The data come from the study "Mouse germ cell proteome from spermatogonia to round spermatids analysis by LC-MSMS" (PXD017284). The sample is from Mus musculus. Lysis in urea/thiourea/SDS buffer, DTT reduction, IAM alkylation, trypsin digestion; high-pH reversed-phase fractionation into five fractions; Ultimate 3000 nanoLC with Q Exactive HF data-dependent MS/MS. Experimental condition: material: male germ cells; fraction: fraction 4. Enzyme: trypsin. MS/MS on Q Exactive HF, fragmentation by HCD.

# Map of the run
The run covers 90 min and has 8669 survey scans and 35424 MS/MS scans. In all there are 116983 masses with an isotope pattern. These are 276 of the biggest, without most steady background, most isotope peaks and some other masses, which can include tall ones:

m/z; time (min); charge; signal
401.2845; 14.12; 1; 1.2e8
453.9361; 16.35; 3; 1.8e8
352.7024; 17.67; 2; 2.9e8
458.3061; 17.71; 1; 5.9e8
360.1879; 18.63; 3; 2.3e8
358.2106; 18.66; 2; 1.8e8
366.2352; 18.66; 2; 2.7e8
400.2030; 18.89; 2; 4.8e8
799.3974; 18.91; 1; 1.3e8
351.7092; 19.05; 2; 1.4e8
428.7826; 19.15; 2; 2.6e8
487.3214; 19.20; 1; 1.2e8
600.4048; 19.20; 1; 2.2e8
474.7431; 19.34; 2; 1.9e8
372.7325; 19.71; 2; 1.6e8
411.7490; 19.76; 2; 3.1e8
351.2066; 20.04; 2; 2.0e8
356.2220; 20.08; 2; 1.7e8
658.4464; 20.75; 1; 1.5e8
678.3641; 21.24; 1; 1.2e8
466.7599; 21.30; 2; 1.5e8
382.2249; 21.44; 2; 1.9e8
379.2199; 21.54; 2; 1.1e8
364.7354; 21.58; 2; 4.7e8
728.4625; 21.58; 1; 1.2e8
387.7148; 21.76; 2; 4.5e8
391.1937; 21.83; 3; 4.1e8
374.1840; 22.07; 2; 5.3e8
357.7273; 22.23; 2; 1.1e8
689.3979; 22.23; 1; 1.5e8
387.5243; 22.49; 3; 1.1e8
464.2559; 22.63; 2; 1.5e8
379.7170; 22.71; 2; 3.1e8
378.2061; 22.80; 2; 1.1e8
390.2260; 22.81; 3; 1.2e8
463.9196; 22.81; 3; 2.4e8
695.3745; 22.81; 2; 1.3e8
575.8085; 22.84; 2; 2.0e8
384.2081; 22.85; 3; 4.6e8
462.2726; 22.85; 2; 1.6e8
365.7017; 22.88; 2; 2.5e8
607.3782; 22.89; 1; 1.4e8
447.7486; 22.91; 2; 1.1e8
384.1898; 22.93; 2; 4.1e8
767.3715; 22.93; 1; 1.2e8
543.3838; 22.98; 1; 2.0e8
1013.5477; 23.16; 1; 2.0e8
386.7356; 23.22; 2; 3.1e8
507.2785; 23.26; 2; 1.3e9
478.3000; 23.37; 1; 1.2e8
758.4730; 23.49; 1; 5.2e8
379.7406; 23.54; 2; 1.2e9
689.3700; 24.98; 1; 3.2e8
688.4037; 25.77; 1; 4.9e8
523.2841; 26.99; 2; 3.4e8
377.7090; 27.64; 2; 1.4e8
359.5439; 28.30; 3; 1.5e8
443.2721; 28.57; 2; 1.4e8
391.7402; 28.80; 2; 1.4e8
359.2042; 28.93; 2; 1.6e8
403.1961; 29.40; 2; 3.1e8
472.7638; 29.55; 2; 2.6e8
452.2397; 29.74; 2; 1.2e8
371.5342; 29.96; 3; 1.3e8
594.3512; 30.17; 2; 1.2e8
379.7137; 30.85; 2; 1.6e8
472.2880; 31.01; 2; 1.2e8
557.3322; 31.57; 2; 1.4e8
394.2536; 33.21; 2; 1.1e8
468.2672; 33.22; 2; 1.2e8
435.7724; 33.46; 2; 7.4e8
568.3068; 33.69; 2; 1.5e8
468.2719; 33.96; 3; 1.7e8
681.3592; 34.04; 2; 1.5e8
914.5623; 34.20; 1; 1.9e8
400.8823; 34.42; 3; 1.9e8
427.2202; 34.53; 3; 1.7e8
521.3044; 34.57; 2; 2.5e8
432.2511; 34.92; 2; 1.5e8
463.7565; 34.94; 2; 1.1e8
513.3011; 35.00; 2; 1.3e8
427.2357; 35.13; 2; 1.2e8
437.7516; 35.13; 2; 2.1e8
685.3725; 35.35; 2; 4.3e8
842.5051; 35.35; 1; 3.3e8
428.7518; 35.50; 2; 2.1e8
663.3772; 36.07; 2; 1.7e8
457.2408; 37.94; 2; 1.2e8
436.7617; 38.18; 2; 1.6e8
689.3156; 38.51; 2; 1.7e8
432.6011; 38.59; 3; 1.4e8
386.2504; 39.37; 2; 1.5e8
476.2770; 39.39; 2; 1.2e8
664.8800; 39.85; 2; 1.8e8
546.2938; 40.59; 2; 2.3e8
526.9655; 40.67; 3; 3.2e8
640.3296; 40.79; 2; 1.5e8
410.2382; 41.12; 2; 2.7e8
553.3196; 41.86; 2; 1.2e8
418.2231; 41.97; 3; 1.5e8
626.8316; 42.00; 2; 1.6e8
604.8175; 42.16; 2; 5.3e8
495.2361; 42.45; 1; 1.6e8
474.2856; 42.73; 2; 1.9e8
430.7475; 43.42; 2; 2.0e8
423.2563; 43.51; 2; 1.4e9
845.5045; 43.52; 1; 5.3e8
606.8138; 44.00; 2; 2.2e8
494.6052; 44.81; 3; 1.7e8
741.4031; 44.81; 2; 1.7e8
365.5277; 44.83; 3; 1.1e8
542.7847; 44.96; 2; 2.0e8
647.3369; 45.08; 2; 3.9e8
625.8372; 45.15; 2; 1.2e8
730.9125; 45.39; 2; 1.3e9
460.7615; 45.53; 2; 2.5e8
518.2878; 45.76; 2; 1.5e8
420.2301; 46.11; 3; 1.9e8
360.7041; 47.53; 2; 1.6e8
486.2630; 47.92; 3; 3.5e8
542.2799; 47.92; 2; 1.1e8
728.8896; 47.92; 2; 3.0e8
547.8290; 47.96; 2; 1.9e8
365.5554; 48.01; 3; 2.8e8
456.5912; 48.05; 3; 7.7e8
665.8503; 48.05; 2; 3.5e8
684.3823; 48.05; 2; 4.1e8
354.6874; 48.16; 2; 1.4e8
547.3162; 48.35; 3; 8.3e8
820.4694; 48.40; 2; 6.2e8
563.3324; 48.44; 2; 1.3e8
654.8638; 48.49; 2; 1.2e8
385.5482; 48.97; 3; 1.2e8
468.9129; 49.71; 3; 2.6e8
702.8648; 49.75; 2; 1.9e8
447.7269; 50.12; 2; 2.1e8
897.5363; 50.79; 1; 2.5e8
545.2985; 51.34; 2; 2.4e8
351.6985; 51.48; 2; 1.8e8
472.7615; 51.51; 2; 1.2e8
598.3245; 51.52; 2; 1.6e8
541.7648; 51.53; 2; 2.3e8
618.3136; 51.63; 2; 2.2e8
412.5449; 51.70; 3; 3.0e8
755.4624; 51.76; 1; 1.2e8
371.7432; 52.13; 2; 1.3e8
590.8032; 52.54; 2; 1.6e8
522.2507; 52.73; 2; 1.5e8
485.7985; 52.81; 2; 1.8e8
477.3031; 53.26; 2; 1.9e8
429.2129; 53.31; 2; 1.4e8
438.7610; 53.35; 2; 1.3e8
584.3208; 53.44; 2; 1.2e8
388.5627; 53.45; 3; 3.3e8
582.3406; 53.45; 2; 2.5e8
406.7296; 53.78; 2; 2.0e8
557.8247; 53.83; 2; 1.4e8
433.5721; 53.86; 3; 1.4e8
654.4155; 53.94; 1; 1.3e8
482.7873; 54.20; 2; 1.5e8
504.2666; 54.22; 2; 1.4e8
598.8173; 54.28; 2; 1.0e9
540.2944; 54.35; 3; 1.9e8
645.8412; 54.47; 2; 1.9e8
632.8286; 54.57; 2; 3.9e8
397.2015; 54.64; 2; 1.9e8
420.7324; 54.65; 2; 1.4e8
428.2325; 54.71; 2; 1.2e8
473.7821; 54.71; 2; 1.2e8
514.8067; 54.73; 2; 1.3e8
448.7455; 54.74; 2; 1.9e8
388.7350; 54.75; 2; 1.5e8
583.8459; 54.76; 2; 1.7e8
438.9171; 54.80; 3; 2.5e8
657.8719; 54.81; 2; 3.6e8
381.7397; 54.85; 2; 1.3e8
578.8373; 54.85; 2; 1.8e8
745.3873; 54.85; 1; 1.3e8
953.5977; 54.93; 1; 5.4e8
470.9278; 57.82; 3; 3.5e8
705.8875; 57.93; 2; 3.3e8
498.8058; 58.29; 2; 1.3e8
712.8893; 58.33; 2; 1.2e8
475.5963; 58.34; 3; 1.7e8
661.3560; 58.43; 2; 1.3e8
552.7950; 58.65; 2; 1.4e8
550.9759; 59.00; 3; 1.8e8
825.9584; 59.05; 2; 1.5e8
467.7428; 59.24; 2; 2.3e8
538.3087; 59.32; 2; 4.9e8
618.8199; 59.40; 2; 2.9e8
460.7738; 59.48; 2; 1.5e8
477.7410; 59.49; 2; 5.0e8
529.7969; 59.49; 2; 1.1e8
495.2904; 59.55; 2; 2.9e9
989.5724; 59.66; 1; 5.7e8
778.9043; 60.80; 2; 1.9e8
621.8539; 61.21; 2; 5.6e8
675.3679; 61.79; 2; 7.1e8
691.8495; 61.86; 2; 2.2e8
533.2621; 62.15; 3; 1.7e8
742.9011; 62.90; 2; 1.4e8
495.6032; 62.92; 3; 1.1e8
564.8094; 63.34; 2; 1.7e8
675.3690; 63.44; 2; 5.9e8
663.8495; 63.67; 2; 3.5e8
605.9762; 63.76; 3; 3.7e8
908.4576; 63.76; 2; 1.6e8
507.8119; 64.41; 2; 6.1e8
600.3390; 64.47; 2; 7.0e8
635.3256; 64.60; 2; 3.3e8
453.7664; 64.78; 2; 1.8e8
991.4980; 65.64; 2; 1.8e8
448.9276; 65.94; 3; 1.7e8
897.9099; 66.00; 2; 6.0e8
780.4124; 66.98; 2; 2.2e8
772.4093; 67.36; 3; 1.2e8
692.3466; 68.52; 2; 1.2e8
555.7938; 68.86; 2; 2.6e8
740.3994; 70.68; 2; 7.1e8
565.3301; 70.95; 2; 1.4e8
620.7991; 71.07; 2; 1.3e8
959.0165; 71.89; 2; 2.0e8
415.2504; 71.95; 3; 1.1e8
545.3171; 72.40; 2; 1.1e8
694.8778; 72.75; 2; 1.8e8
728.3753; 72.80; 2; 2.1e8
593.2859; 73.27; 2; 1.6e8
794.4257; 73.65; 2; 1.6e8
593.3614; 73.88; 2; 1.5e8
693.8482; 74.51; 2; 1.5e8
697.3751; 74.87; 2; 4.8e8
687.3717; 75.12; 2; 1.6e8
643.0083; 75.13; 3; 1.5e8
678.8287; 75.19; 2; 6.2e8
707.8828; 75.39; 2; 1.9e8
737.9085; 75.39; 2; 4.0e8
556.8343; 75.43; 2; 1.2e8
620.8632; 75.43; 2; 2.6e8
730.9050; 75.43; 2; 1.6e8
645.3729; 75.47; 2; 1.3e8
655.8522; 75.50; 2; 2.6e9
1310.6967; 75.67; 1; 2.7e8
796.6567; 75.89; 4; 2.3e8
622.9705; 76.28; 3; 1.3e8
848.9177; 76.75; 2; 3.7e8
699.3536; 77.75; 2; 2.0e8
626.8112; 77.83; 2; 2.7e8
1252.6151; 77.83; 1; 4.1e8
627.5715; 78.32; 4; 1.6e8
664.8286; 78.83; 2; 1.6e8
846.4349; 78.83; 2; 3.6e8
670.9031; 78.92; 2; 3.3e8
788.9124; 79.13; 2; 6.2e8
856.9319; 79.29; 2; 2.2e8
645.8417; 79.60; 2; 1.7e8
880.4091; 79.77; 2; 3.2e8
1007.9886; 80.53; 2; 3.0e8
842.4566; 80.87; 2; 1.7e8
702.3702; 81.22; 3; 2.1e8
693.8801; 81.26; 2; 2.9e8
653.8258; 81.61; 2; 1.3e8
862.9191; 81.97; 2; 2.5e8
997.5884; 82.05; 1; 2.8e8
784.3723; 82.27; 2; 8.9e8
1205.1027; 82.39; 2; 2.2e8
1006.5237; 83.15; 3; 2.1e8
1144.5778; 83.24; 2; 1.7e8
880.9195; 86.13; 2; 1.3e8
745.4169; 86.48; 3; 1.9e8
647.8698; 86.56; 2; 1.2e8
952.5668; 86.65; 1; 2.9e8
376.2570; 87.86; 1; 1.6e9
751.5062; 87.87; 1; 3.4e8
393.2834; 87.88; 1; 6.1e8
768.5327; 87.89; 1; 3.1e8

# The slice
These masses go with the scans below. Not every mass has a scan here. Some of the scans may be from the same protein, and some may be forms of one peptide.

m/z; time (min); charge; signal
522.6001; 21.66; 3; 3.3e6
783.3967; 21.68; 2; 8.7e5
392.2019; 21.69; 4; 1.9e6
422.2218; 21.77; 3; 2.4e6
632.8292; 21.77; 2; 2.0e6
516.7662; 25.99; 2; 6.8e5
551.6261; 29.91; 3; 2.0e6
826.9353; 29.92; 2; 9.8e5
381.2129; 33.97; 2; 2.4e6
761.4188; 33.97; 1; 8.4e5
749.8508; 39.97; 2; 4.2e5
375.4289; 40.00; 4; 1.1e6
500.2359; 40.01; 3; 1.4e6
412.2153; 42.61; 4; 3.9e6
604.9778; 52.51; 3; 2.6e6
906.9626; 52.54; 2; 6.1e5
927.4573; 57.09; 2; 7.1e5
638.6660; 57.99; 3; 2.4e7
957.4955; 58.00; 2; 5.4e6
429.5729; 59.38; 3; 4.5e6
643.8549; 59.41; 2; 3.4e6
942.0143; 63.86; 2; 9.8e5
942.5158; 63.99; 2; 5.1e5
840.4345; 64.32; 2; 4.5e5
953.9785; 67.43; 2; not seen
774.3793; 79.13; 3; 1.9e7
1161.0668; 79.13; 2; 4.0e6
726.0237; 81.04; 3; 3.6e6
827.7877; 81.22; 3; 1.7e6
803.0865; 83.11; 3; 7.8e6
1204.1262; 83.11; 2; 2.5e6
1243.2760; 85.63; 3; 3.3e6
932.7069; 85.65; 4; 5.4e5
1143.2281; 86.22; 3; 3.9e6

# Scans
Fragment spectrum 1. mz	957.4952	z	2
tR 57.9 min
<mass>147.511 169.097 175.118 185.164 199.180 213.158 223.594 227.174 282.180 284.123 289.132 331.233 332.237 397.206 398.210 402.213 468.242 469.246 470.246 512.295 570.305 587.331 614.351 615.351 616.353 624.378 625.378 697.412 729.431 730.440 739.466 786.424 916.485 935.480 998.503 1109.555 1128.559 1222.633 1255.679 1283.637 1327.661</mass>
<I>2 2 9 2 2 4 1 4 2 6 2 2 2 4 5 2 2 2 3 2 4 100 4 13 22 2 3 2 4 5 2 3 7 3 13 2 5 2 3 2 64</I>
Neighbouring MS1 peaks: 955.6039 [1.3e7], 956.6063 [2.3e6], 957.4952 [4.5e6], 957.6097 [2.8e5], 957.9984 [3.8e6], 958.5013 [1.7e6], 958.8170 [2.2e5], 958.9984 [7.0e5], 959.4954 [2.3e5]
Leading candidate: VLMATNRPDTLDPALMR, 90%
Peak annotations:
175.12  y1+
587.33  y5+
916.49  y8+
1128.56  y10+
213.16  b2+
786.42  b7+
998.50  b9+
1327.66  b12+
289.13  y2-NH3+
402.21  y3-NH3+
570.31  y5-NH3+
185.16  a2+
169.10  internal-PA
282.18  internal-PAL
284.12  internal-DPA
397.21  internal-LDPA
469.25  internal-TNRP

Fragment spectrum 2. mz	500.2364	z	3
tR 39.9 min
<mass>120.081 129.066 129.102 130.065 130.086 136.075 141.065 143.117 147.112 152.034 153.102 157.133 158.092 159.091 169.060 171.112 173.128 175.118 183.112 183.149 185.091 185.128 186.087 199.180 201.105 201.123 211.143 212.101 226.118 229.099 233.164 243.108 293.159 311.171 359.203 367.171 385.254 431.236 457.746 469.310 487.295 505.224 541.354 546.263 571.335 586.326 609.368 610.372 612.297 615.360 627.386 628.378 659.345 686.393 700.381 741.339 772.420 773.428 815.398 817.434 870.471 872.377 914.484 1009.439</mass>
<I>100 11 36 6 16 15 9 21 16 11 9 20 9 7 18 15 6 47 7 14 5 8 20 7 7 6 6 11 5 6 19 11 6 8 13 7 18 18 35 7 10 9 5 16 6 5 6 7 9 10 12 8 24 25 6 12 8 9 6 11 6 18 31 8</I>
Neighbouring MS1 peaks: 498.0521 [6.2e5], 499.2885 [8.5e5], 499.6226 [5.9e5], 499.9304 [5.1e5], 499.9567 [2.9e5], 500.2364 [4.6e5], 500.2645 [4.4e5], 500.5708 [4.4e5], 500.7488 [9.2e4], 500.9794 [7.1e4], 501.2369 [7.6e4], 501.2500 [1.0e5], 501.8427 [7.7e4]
Leading candidate: FLTQHMEWNHR, 99%
Peak annotations:
175.12  y1+
612.30  y4+
741.34  y5+
872.38  y6+
1009.44  y7+
505.22  y7++
158.09  y1-NH3+
233.16  a2+
367.17  internal-TQH
120.08  Imm-F
159.09  Imm-W
Looks chimeric with: GQGILDPMAQKPSR (3+, m/z 499.93): b2+ 186.09, b3+ 243.11, y3+ 359.20, y4+ 487.30, y6+ 686.39, y7+ 817.43, y8+ 914.48

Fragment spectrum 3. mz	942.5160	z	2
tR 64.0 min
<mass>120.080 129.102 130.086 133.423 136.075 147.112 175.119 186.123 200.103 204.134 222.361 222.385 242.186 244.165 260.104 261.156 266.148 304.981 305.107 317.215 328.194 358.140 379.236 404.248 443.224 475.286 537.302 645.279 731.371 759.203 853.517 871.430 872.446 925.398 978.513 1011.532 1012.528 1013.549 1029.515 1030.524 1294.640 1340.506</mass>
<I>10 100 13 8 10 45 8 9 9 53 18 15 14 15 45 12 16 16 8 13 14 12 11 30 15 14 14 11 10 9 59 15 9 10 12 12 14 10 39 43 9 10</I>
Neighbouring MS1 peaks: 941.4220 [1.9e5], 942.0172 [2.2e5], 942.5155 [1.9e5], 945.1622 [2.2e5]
Leading candidate: KGAADSDLLASPPAIASLGK with an M+2 precursor, 99%
Peak annotations:
147.11  y1+
204.13  y2+
317.22  y3+
404.25  y4+
475.29  y5+
853.52  y9+
186.12  b2+
328.19  b4+
443.22  b5+
645.28  b7+
1029.52  b11+
1294.64  b14+
129.10  y1-H2O+
130.09  y1-NH3+
731.37  b16-NH3++
200.10  internal-GAA
266.15  internal-PPA
537.30  internal-PPAIAS
1030.52  b11+ isotope

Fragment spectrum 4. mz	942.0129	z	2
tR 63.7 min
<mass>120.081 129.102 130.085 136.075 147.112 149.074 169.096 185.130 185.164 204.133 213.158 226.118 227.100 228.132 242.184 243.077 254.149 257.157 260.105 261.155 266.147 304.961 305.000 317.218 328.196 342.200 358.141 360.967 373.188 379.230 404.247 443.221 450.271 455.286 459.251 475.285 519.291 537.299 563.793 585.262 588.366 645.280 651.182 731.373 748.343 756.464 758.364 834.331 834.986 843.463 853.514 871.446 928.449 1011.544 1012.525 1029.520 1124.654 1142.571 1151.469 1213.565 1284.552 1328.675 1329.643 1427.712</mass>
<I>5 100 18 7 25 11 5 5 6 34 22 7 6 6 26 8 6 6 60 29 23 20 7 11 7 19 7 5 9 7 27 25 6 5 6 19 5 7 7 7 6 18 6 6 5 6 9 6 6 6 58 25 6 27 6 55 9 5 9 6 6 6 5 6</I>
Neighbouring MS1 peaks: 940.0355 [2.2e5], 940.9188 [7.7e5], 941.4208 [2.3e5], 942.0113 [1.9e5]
Leading candidate: KGAADSDLLASPPAIASLGK with an M+1 precursor, 99%
Peak annotations:
147.11  y1+
204.13  y2+
317.22  y3+
404.25  y4+
475.29  y5+
588.37  y6+
756.46  y8+
853.51  y9+
1124.65  y12+
257.16  b3+
328.20  b4+
443.22  b5+
645.28  b7+
758.36  b8+
871.45  b9+
1029.52  b11+
563.79  b12++
129.10  y1-H2O+
130.09  y1-NH3+
169.10  b2-NH3+
731.37  b16-NH3++
266.15  internal-PPA
342.20  internal-DLL
379.23  internal-PPAI
450.27  internal-PPAIA
537.30  internal-PPAIAS

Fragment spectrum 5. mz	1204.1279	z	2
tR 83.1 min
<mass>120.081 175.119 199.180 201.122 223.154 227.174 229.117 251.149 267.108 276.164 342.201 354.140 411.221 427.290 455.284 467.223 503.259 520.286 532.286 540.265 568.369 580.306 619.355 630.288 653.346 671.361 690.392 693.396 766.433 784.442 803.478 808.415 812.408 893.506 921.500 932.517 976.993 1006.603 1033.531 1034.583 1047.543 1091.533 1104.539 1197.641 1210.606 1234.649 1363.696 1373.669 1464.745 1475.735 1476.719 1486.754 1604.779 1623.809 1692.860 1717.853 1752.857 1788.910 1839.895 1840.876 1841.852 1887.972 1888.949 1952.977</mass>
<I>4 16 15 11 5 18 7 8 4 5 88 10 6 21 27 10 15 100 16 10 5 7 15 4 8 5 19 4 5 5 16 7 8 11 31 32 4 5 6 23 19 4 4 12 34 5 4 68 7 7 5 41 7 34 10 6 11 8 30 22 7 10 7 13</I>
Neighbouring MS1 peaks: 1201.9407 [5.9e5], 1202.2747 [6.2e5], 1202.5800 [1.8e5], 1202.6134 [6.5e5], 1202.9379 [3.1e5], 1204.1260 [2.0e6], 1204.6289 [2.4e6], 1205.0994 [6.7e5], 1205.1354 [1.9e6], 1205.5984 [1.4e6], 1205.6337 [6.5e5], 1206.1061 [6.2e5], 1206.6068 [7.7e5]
Leading candidate: LLDILSEHLYYDEIAVPFTR, 99%
Peak annotations:
175.12  y1+
276.16  y2+
520.29  y4+
619.36  y5+
690.39  y6+
803.48  y7+
932.52  y8+
1047.54  y9+
1210.61  y10+
1373.67  y11+
1486.75  y12+
1623.81  y13+
812.41  y13++
1752.86  y14+
1839.90  y15+
1952.98  y16+
976.99  y16++
1033.53  y17++
227.17  b2+
342.20  b3+
455.28  b4+
568.37  b5+
784.44  b7+
921.50  b8+
1034.58  b9+
1197.64  b10+
1475.74  b12+
1604.78  b13+
1717.85  b14+
1788.91  b15+
1887.97  b16+
503.26  y4-NH3+
766.43  b7-H2O+
199.18  a2+
427.29  a4+
893.51  a8+
201.12  internal-LS
223.15  internal-HL-CO
229.12  internal-LD
251.15  internal-HL
267.11  internal-EH
354.14  internal-SEH
467.22  internal-LSEH
120.08  Imm-F
Looks chimeric with: FDGALNVDLTEFQTNLVPYPR (2+, m/z 1205.11): y4+ 532.29, y10+ 1234.65, y11+ 1363.70, y12+ 1464.75, y14+ 1692.86

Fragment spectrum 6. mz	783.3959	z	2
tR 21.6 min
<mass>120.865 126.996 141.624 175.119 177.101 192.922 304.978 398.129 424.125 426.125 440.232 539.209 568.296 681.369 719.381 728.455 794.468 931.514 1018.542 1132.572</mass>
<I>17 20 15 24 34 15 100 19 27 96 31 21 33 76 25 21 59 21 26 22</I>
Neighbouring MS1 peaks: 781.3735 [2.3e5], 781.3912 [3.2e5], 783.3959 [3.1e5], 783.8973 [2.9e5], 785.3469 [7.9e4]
Leading candidate: GFTQNSHLIQHQR, 99%
Peak annotations:
175.12  y1+
440.23  y3+
568.30  y4+
681.37  y5+
794.47  y6+
931.51  y7+
1018.54  y8+
1132.57  y9+
177.10  a2+

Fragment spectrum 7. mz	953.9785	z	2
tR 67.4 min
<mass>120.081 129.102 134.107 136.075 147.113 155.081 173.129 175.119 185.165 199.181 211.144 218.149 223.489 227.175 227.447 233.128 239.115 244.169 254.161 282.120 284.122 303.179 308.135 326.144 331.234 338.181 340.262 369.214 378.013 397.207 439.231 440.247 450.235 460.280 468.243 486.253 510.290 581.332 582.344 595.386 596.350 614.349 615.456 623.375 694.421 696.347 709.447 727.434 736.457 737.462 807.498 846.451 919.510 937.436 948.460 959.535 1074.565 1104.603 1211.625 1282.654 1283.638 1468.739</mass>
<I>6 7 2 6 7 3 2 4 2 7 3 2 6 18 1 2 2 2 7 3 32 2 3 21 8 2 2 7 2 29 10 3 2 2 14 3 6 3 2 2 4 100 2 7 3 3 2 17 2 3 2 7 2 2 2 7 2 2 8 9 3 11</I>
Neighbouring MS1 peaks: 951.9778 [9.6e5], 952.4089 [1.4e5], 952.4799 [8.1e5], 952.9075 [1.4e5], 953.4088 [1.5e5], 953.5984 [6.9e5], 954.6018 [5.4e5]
Leading candidate: STHIWAHDLPGLFEQR, 99%
Peak annotations:
175.12  y1+
303.18  y2+
846.45  y7+
959.54  y8+
1074.57  y9+
1211.63  y10+
1282.65  y11+
1468.74  y12+
326.14  b3+
439.23  b4+
696.35  b6+
308.14  b3-H2O+
120.08  Imm-F

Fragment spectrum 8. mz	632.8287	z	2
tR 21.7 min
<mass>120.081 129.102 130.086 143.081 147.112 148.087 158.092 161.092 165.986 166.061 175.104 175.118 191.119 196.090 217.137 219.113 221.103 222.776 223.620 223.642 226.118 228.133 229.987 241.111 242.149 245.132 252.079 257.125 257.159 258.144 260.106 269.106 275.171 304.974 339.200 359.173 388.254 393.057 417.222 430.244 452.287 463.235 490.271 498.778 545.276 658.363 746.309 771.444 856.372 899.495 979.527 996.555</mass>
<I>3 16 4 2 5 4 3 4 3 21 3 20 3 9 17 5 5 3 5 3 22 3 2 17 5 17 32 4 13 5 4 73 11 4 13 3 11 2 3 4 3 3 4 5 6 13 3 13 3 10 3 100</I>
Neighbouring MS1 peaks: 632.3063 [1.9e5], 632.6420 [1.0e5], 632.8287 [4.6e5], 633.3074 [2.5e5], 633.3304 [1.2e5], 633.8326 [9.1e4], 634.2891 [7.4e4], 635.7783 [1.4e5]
Leading candidate: MHPQIIQQNR, 99%
Peak annotations:
175.12  y1+
417.22  y3+
545.28  y4+
658.36  y5+
771.44  y6+
899.50  y7+
996.56  y8+
498.78  y8++
269.11  b2+
158.09  y1-NH3+
979.53  y8-NH3+
490.27  y8-NH3++
241.11  a2+
226.12  internal-PQ
242.15  internal-QI
257.13  internal-QQ
339.20  internal-PQI
452.29  internal-PQII

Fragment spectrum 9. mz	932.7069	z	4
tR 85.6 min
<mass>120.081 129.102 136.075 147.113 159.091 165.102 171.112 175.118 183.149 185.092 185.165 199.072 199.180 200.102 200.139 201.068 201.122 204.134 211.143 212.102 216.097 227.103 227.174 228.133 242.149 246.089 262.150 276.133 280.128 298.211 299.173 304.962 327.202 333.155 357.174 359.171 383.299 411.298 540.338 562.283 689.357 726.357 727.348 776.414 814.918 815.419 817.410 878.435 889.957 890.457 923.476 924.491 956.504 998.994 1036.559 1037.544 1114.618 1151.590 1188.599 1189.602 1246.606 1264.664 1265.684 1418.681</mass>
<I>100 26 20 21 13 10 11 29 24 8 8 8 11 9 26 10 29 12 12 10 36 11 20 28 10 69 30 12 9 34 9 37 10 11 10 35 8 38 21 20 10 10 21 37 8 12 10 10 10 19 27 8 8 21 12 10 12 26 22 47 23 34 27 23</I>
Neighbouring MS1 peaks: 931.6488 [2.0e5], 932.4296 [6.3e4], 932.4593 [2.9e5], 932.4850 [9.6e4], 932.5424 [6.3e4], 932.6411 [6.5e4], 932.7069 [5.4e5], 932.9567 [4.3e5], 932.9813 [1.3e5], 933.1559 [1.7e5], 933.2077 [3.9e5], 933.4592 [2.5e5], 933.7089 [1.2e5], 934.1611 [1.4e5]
Leading candidate: MNIANTVISQENSSLQSMGTDQLLDLFTLDKDGK with an M+1 precursor, 85%
Peak annotations:
147.11  y1+
204.13  y2+
562.28  y5+
776.41  y7+
923.48  y8+
1036.56  y9+
1151.59  y10+
1264.66  y11+
889.96  y16++
998.99  y18++
246.09  b2+
359.17  b3+
129.10  y1-H2O+
726.36  b7-H2O+
727.35  b7-NH3+
299.17  internal-NIA
357.17  internal-DQL
120.08  Imm-F
890.46  y16++ isotope

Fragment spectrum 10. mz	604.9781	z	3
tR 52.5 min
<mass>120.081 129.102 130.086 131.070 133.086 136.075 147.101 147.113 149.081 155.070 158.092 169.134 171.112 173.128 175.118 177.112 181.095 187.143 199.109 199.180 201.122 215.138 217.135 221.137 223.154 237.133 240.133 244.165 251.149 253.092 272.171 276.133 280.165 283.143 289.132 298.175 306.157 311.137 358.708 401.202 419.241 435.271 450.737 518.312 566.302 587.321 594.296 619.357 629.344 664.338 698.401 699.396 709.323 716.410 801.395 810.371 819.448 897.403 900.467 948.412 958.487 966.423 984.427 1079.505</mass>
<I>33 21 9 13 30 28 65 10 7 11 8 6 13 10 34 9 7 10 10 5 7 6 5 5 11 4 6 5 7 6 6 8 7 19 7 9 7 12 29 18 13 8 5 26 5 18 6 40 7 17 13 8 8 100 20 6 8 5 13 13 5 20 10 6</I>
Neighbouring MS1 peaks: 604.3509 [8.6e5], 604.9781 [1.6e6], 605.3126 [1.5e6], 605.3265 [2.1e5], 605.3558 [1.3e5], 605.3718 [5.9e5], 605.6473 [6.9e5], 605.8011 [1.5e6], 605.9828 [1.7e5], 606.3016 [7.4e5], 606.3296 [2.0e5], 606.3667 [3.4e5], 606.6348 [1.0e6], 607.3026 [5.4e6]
Leading candidate: GSLQAHDTSSLPTVIMR, 99%
Peak annotations:
175.12  y1+
306.16  y2+
419.24  y3+
518.31  y4+
619.36  y5+
716.41  y6+
358.71  y6++
594.30  b6+
709.32  b7+
810.37  b8+
897.40  b9+
984.43  b10+
158.09  y1-NH3+
289.13  y2-NH3+
698.40  y6-H2O+
240.13  b3-H2O+
966.42  b10-H2O+
1079.51  b11-H2O+
566.30  a6+
280.17  internal-SLP-H2O
298.18  internal-SLP
Looks chimeric with: FYVHNDIFR (2+, m/z 605.80): b2+ 311.14, y3+ 435.27, y5+ 664.34, y6+ 801.40, y7+ 900.47

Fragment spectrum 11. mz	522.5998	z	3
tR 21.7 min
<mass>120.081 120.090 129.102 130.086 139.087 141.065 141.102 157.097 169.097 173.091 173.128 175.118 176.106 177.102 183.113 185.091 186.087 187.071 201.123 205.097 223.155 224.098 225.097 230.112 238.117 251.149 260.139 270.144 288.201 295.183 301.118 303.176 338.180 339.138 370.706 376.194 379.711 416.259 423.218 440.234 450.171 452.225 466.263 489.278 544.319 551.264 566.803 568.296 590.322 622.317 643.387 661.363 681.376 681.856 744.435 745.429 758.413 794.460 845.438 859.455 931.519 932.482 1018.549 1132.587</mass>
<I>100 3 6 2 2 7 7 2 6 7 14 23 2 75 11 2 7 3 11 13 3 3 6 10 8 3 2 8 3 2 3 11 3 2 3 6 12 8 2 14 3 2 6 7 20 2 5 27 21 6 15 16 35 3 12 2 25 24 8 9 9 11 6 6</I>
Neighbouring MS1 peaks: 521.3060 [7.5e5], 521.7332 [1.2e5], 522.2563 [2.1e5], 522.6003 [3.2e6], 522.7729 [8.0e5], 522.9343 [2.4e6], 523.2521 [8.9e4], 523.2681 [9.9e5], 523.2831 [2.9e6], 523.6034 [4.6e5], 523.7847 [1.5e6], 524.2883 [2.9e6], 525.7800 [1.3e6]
The same neutral mass as scan 6, in a different charge state and at about the same time. The peaks in common include that scan's y1+, y3+, y4+, y5+, y6+, y7+, y8+ and y9+.
Leading candidate: GFTQNSHLIQHQR, 99%
Peak annotations:
175.12  y1+
303.18  y2+
440.23  y3+
568.30  y4+
681.38  y5+
794.46  y6+
931.52  y7+
466.26  y7++
1018.55  y8+
1132.59  y9+
566.80  y9++
205.10  b2+
551.26  y4-NH3+
622.32  y10-NH3++
177.10  a2+
223.16  internal-HL-CO
225.10  internal-SH
230.11  internal-TQ
251.15  internal-HL
338.18  internal-SHL
339.14  internal-NSH
452.23  internal-NSHL
120.08  Imm-F

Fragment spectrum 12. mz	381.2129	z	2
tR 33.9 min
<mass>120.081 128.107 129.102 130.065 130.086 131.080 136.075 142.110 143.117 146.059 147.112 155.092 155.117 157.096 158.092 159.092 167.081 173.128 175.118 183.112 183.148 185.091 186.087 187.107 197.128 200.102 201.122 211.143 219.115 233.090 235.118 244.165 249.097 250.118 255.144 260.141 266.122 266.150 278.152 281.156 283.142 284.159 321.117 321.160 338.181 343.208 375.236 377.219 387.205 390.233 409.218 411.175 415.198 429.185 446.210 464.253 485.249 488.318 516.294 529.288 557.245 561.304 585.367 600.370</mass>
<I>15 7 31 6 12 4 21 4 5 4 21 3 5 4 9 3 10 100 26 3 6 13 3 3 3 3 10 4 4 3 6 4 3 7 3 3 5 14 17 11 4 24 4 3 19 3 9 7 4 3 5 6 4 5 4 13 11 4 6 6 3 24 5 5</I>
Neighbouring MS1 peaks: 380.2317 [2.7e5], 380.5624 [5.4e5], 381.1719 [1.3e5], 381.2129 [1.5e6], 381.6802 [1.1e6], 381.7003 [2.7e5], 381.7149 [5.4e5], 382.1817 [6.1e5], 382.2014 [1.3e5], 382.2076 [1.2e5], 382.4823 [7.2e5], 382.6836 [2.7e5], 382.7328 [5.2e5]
Leading candidate: SLPSVMK, 95%
Peak annotations:
147.11  y1+
278.15  y2+
377.22  y3+
464.25  y4+
561.30  y5+
281.16  y5++
201.12  b2+
129.10  y1-H2O+
130.09  y1-NH3+
260.14  y2-H2O+
183.11  b2-H2O+
173.13  a2+
266.15  internal-PSV-H2O
284.16  internal-PSV
415.20  internal-PSVM

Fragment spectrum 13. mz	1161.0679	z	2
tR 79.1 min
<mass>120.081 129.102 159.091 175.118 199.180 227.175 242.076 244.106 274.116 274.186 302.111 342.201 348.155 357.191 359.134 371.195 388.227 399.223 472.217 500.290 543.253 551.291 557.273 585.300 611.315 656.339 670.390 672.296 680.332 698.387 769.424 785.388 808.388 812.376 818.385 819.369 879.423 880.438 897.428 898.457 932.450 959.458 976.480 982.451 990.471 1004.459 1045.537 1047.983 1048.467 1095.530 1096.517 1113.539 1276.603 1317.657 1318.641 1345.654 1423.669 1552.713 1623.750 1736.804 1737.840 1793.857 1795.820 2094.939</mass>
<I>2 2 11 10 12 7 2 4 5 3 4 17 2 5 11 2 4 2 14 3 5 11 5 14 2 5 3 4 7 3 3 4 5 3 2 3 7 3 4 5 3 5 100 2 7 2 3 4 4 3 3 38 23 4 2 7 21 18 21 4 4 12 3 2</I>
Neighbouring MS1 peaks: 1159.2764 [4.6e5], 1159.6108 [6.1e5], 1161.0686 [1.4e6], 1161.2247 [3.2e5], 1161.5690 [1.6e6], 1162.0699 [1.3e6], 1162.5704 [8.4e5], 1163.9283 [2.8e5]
Leading candidate: LIDWGLAEFYHPAQEYNVR, 99%
Peak annotations:
175.12  y1+
274.19  y2+
388.23  y3+
551.29  y4+
680.33  y5+
808.39  y6+
879.42  y7+
976.48  y8+
1113.54  y9+
557.27  y9++
1276.60  y10+
1423.67  y11+
1552.71  y12+
1623.75  y13+
812.38  y13++
1793.86  y15+
897.43  y15++
990.47  y16++
2094.94  y17+
1047.98  y17++
227.18  b2+
342.20  b3+
585.30  b5+
698.39  b6+
769.42  b7+
898.46  b8+
1045.54  b9+
1345.65  b11+
959.46  y8-NH3+
1095.53  y9-H2O+
1096.52  y9-NH3+
199.18  a2+
670.39  a6+
1317.66  a11+
244.11  internal-WG
274.12  internal-DW-CO
302.11  internal-DW
348.16  internal-AEF
357.19  internal-WGL
359.13  internal-DWG
472.22  internal-IDWG
120.08  Imm-F
159.09  Imm-W

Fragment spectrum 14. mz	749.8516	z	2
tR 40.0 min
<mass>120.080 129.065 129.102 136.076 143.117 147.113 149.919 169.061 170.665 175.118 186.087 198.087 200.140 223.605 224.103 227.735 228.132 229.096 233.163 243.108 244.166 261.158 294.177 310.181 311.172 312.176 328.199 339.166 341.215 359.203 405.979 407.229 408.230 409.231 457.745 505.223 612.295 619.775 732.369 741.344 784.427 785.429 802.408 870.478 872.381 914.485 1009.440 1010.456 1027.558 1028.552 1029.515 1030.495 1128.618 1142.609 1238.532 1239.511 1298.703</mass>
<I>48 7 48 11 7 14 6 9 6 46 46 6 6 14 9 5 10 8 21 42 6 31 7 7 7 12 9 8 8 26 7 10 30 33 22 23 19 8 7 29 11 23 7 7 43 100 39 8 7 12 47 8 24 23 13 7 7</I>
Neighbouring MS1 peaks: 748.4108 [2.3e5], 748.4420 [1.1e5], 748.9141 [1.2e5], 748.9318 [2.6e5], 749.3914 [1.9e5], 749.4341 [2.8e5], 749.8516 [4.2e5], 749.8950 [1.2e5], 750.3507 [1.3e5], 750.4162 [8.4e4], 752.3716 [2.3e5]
Same neutral mass as scan 2, at another charge and at about the same time. The peaks in common include scan 2's y1+, y4+, y5+, y6+, y7+ and y7++.
Leading candidate: FLTQHMEWNHR, 99%
Peak annotations:
175.12  y1+
312.18  y2+
612.30  y4+
741.34  y5+
872.38  y6+
1009.44  y7+
505.22  y7++
1238.53  y9+
619.78  y9++
261.16  b2+
233.16  a2+
120.08  Imm-F

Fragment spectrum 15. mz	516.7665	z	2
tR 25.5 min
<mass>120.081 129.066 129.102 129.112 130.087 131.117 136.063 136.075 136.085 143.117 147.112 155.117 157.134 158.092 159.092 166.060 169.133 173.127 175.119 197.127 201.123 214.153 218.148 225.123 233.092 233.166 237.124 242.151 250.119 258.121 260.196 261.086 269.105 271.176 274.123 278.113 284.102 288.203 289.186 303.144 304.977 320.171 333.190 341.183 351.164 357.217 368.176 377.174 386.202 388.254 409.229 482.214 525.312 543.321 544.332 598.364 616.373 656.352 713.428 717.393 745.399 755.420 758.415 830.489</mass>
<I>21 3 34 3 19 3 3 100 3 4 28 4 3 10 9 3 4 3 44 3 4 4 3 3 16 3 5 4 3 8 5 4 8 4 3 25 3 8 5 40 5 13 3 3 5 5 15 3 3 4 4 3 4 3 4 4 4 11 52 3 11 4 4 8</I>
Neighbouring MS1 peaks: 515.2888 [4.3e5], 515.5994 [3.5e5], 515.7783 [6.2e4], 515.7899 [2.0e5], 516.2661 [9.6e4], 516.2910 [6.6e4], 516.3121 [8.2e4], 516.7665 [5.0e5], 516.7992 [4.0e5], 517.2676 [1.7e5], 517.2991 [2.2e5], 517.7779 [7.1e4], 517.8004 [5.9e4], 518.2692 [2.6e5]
Leading candidate: YNVMHVAAK, 99%
Peak annotations:
147.11  y1+
218.15  y2+
289.19  y3+
388.25  y4+
525.31  y5+
656.35  y6+
755.42  y7+
278.11  b2+
129.10  y1-H2O+
130.09  y1-NH3+
201.12  y2-NH3+
271.18  y3-H2O+
320.17  y6-NH3++
261.09  b2-NH3+
250.12  a2+
242.15  internal-VAA
368.18  internal-VMH
482.21  internal-NVMH
136.08  Imm-Y

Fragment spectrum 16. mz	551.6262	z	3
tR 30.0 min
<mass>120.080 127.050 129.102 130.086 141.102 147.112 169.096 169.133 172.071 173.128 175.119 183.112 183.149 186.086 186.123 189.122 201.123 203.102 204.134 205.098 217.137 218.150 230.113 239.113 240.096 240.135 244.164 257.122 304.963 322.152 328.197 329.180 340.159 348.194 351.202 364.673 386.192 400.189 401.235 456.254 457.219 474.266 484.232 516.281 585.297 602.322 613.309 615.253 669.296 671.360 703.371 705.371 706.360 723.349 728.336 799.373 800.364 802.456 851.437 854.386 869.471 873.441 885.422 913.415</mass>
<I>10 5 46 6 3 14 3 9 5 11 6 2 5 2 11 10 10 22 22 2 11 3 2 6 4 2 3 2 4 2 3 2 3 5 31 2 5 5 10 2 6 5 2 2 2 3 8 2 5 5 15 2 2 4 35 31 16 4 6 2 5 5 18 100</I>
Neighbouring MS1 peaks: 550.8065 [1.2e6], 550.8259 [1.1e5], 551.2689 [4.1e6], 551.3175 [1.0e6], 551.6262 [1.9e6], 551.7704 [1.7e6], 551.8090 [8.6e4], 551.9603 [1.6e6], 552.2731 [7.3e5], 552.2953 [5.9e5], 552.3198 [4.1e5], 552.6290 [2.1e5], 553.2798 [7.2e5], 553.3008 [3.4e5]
Leading candidate: GNLTHSLQVTQQQAK, 90%
Peak annotations:
147.11  y1+
218.15  y2+
474.27  y4+
602.32  y5+
703.37  y6+
172.07  b2+
851.44  b8+
129.10  y1-H2O+
130.09  y1-NH3+
201.12  y2-NH3+
328.20  y3-H2O+
329.18  y3-NH3+
456.25  y4-H2O+
585.30  y5-NH3+
705.37  b7-H2O+

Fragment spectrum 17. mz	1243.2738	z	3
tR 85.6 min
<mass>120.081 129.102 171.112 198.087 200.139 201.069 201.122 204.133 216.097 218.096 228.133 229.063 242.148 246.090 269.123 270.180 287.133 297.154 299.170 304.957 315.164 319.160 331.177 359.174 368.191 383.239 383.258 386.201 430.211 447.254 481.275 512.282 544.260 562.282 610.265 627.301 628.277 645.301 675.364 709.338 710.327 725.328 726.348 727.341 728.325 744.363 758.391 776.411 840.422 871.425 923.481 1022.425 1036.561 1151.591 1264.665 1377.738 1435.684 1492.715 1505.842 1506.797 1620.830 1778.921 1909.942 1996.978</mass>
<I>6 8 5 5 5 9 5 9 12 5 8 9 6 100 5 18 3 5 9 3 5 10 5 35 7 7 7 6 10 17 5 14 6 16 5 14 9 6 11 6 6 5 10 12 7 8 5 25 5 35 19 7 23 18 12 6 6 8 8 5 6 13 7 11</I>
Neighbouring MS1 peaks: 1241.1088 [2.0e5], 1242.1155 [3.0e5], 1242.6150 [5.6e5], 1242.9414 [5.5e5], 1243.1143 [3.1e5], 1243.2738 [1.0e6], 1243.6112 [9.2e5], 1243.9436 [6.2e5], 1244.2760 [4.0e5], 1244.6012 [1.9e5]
Leading candidate: MNIANTVISQENSSLQSMGTDQLLDLFTLDKDGK with an M+1 precursor, 98%
Peak annotations:
204.13  y2+
319.16  y3+
447.25  y4+
562.28  y5+
675.36  y6+
776.41  y7+
923.48  y8+
1036.56  y9+
1151.59  y10+
1264.67  y11+
1620.83  y14+
1778.92  y16+
1909.94  y17+
1996.98  y18+
1435.68  y26++
246.09  b2+
359.17  b3+
430.21  b4+
544.26  b5+
645.30  b6+
744.36  b7+
129.10  y1-H2O+
229.06  b2-NH3+
628.28  b6-NH3+
727.34  b7-NH3+
840.42  b8-NH3+
218.10  a2+
331.18  a3+
198.09  internal-NT-H2O
200.14  internal-NI-CO
201.12  internal-TV
216.10  internal-NT
228.13  internal-NI
242.15  internal-LQ
269.12  internal-ANT-H2O
287.13  internal-ANT
297.15  internal-NTV-H2O
299.17  internal-NIA
315.16  internal-NTV
386.20  internal-ANTV
120.08  Imm-F

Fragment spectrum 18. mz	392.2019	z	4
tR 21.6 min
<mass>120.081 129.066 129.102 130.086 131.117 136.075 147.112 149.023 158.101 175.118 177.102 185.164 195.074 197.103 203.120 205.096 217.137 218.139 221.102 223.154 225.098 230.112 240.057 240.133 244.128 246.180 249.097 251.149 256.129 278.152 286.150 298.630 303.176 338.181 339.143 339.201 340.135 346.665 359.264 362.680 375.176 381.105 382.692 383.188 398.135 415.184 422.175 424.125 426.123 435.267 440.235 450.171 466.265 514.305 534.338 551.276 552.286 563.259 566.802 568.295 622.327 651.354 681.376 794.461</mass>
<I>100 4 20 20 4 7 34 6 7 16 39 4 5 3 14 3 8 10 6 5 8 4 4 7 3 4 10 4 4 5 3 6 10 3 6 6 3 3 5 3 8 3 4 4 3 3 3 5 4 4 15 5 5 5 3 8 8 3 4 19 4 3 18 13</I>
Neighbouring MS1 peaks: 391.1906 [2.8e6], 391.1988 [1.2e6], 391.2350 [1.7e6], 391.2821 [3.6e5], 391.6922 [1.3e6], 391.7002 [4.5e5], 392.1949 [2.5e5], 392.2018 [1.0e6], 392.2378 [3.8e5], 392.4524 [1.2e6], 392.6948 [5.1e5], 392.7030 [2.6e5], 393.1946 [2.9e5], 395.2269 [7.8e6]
Same neutral mass as scan 11, at another charge and at about the same time. The peaks in common include scan 11's y1+, y2+, y3+, y4+, y5+, y6+, y7++ and y9++.
Leading candidate: GFTQNSHLIQHQR, 99%
Peak annotations:
175.12  y1+
303.18  y2+
440.24  y3+
568.30  y4+
681.38  y5+
794.46  y6+
466.27  y7++
566.80  y9++
205.10  b2+
286.15  y2-NH3+
177.10  a2+
278.15  a3+
197.10  internal-SH-CO
223.15  internal-HL-CO
225.10  internal-SH
230.11  internal-TQ
251.15  internal-HL
338.18  internal-SHL
339.14  internal-NSH
120.08  Imm-F

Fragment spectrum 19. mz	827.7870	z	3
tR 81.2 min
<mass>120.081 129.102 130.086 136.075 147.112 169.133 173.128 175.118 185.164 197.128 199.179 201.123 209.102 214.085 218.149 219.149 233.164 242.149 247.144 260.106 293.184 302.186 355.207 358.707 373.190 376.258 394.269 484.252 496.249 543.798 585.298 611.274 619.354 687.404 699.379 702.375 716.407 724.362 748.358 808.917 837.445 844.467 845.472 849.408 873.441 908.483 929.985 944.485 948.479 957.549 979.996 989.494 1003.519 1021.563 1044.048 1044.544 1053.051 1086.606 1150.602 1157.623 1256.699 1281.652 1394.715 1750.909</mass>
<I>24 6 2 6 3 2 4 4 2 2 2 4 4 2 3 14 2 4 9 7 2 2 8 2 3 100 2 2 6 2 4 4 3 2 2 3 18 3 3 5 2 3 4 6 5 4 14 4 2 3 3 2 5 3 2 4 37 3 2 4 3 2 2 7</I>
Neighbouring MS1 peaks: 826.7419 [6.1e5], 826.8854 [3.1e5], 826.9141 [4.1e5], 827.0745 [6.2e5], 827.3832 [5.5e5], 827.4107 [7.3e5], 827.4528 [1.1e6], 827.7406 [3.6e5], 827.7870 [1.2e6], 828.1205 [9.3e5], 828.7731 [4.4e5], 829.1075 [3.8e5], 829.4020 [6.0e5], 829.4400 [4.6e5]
Leading candidate: AEAALEKQKLLQ[+0.9840]AQLEEQLQAK, 20%; AEAALEKQ[+0.9840]KLLQAQLEEQLQAK, 15%
Peak annotations for the leading candidate:
147.11  y1+
218.15  y2+
716.41  y6+
358.71  y6++
1086.61  y9+
543.80  y9++
1157.62  y10+
585.30  b6+
129.10  y1-H2O+
130.09  y1-NH3+
201.12  y2-NH3+
699.38  y6-NH3+
1003.52  b18-NH3++

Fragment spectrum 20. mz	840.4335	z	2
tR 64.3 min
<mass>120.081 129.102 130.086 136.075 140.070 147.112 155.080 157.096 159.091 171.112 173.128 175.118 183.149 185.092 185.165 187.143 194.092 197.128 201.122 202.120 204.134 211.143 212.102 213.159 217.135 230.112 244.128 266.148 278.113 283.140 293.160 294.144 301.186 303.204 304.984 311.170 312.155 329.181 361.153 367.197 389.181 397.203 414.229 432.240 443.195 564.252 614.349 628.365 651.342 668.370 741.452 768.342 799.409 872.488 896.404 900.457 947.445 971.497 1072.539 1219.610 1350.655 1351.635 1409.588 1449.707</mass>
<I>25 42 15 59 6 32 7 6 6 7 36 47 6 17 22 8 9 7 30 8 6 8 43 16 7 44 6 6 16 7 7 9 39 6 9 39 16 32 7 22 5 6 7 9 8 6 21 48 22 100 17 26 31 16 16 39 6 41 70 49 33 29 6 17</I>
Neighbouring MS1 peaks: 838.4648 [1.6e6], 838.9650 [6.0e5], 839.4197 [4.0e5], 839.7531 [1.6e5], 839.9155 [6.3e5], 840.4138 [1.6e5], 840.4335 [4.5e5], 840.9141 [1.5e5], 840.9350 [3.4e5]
Leading candidate: SLYNTTQMLPVEGVK, 99%
Peak annotations:
147.11  y1+
303.20  y3+
432.24  y4+
628.37  y6+
741.45  y7+
872.49  y8+
201.12  b2+
129.10  y1-H2O+
130.09  y1-NH3+
414.23  y4-H2O+
173.13  a2+
361.15  internal-TQM
136.08  Imm-Y

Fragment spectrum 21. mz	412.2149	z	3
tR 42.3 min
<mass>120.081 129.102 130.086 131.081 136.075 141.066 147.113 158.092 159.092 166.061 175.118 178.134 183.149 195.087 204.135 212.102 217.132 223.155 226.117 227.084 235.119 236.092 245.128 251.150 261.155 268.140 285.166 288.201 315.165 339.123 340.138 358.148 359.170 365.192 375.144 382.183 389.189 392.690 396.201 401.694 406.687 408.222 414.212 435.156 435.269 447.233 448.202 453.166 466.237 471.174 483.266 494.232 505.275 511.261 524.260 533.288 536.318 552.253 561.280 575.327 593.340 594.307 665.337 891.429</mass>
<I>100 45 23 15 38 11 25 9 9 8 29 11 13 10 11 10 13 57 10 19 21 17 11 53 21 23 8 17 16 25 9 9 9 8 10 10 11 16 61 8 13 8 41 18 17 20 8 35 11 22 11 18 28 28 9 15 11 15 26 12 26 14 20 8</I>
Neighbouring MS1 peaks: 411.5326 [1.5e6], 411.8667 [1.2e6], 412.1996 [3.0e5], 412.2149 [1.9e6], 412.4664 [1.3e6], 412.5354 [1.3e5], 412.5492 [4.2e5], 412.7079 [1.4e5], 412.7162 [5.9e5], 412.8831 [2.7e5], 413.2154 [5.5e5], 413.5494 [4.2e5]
Leading candidate: QRPEMGTFLR, 99%
Peak annotations:
175.12  y1+
288.20  y2+
435.27  y3+
536.32  y4+
593.34  y5+
285.17  b2+
511.26  b4+
158.09  y1-NH3+
575.33  y5-H2O+
268.14  b2-NH3+
365.19  b3-NH3+
494.23  b4-NH3+
483.27  a4+
120.08  Imm-F

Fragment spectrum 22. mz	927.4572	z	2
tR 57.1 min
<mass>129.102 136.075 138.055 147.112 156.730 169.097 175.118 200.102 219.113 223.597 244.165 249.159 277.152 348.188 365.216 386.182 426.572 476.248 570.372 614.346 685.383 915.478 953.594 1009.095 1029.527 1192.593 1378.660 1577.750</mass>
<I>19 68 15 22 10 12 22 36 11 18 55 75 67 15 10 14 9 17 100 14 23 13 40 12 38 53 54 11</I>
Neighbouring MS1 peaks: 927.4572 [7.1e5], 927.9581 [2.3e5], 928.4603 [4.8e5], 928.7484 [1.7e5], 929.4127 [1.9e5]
Leading candidate: YLAQWYNETN[+0.9840]GRIPK, 99%
Peak annotations:
147.11  y1+
244.17  y2+
570.37  y5+
685.38  y6+
915.48  y8+
1029.53  y9+
1192.59  y10+
1378.66  y11+
1577.75  y13+
277.15  b2+
348.19  b3+
476.25  b4+
129.10  y1-H2O+
249.16  a2+
200.10  internal-AQ
386.18  internal-AQW
136.08  Imm-Y

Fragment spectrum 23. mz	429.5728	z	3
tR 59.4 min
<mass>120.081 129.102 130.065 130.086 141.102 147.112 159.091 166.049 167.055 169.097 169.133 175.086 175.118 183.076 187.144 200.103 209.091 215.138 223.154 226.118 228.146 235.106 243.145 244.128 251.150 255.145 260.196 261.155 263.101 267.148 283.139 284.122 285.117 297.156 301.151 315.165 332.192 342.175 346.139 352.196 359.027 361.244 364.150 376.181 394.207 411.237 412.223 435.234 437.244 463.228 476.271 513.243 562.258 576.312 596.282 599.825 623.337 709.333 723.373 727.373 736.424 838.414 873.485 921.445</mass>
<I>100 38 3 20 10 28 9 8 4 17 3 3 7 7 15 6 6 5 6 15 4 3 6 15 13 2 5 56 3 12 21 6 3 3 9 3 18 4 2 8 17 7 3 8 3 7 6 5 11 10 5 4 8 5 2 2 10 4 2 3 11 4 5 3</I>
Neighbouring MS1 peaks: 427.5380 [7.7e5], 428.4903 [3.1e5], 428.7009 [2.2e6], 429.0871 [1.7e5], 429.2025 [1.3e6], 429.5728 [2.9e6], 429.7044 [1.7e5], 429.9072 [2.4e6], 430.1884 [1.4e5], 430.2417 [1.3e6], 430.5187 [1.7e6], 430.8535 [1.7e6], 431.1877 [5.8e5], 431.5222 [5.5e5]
Leading candidate: AQTLHLFDTLK, 99%
Peak annotations:
147.11  y1+
260.20  y2+
361.24  y3+
476.27  y4+
623.34  y5+
736.42  y6+
873.49  y7+
437.24  y7++
200.10  b2+
301.15  b3+
129.10  y1-H2O+
130.09  y1-NH3+
599.83  y10-NH3++
183.08  b2-NH3+
283.14  b3-H2O+
284.12  b3-NH3+
187.14  internal-TL-CO
215.14  internal-TL
223.15  internal-LH-CO
235.11  internal-FD-CO
251.15  internal-LH
263.10  internal-FD
346.14  internal-FDT-H2O
352.20  internal-TLH
364.15  internal-FDT
513.24  internal-HLFD
120.08  Imm-F

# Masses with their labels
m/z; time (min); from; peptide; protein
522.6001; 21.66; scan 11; GFTQNSHLIQHQR; Prdm9
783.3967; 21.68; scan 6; GFTQNSHLIQHQR; Prdm9
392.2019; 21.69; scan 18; GFTQNSHLIQHQR; Prdm9
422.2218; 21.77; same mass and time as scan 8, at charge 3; MHPQIIQQNR; Rexo4
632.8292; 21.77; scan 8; MHPQIIQQNR; Rexo4
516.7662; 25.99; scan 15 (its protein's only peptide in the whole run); YNVMHVAAK; Ankle2 (rests on one peptide)
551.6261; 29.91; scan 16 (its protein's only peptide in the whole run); GNLTHSLQVTQQQAK; Crocc (rests on one peptide)
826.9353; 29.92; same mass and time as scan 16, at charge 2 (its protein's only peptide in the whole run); GNLTHSLQVTQQQAK; Crocc (rests on one peptide)
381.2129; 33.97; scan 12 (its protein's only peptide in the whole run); SLPSVMK; Mpv17l2 (rests on one peptide)
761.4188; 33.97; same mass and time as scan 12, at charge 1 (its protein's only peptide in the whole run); SLPSVMK; Mpv17l2 (rests on one peptide)
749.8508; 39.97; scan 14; FLTQHMEWNHR; Prdm9
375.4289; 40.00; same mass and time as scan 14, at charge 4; FLTQHMEWNHR; Prdm9
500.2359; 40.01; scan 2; FLTQHMEWNHR; Prdm9
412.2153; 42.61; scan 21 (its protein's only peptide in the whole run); QRPEMGTFLR; Tmem245 (rests on one peptide)
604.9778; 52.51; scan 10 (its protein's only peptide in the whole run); GSLQAHDTSSLPTVIMR; Akap13 (rests on one peptide)
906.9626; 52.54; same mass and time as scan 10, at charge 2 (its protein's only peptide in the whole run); GSLQAHDTSSLPTVIMR; Akap13 (rests on one peptide)
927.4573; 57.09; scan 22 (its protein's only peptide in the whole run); YLAQWYNETN[+0.9840]GRIPK; Nae1 (rests on one peptide)
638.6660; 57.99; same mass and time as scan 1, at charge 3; VLMATNRPDTLDPALMR; Psmc2
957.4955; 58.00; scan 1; VLMATNRPDTLDPALMR; Psmc2
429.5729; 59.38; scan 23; AQTLHLFDTLK; Nbas
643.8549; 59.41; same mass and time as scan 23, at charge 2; AQTLHLFDTLK; Nbas
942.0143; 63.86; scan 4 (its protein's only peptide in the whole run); KGAADSDLLASPPAIASLGK with an M+1 precursor; Ankle2 (rests on one peptide)
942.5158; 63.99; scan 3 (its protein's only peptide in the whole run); KGAADSDLLASPPAIASLGK with an M+2 precursor; Ankle2 (rests on one peptide)
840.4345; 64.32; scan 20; SLYNTTQMLPVEGVK; Nbas
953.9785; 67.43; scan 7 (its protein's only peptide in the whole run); STHIWAHDLPGLFEQR; Map4k2 (rests on one peptide)
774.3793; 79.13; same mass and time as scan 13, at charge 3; LIDWGLAEFYHPAQEYNVR; Csnk2a2
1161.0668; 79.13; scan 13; LIDWGLAEFYHPAQEYNVR; Csnk2a2
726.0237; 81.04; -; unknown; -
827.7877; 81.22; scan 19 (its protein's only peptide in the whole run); AEAALEKQKLLQ[+0.9840]AQLEEQLQAK (only a guess); Crocc, if the peptide is right (rests on one peptide)
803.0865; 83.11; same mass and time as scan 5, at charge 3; LLDILSEHLYYDEIAVPFTR; Btaf1
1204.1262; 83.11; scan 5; LLDILSEHLYYDEIAVPFTR; Btaf1
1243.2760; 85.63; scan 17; MNIANTVISQENSSLQSMGTDQLLDLFTLDKDGK with an M+1 precursor; Btaf1
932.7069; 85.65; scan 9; MNIANTVISQENSSLQSMGTDQLLDLFTLDKDGK with an M+1 precursor; Btaf1
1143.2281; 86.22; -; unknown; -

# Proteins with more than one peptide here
- Scans 2, 6, 11, 14 and 18: 2 peptides of Histone-lysine N-methyltransferase PRDM9 (Prdm9, Q96EQ9). These scans cover residues 402-412 and 545-557 of its 843 residues.
- Scans 3, 4 and 15: 2 peptides of Ankyrin repeat and LEM domain-containing protein 2 (Ankle2, Q6P1H6). These scans cover residues 360-368 and 779-798 of its 964 residues.
- Scans 5, 9 and 17: 2 peptides of B-TFIID TATA-box binding protein associated factor 1 (Btaf1, E9QAE3). These scans cover residues 753-772 and 1771-1804 of its 1848 residues.
- Scans 20 and 23: 2 peptides of Neuroblastoma amplified sequence (Nbas, E9Q411). These scans cover residues 1708-1718 and 2211-2225 of its 2356 residues.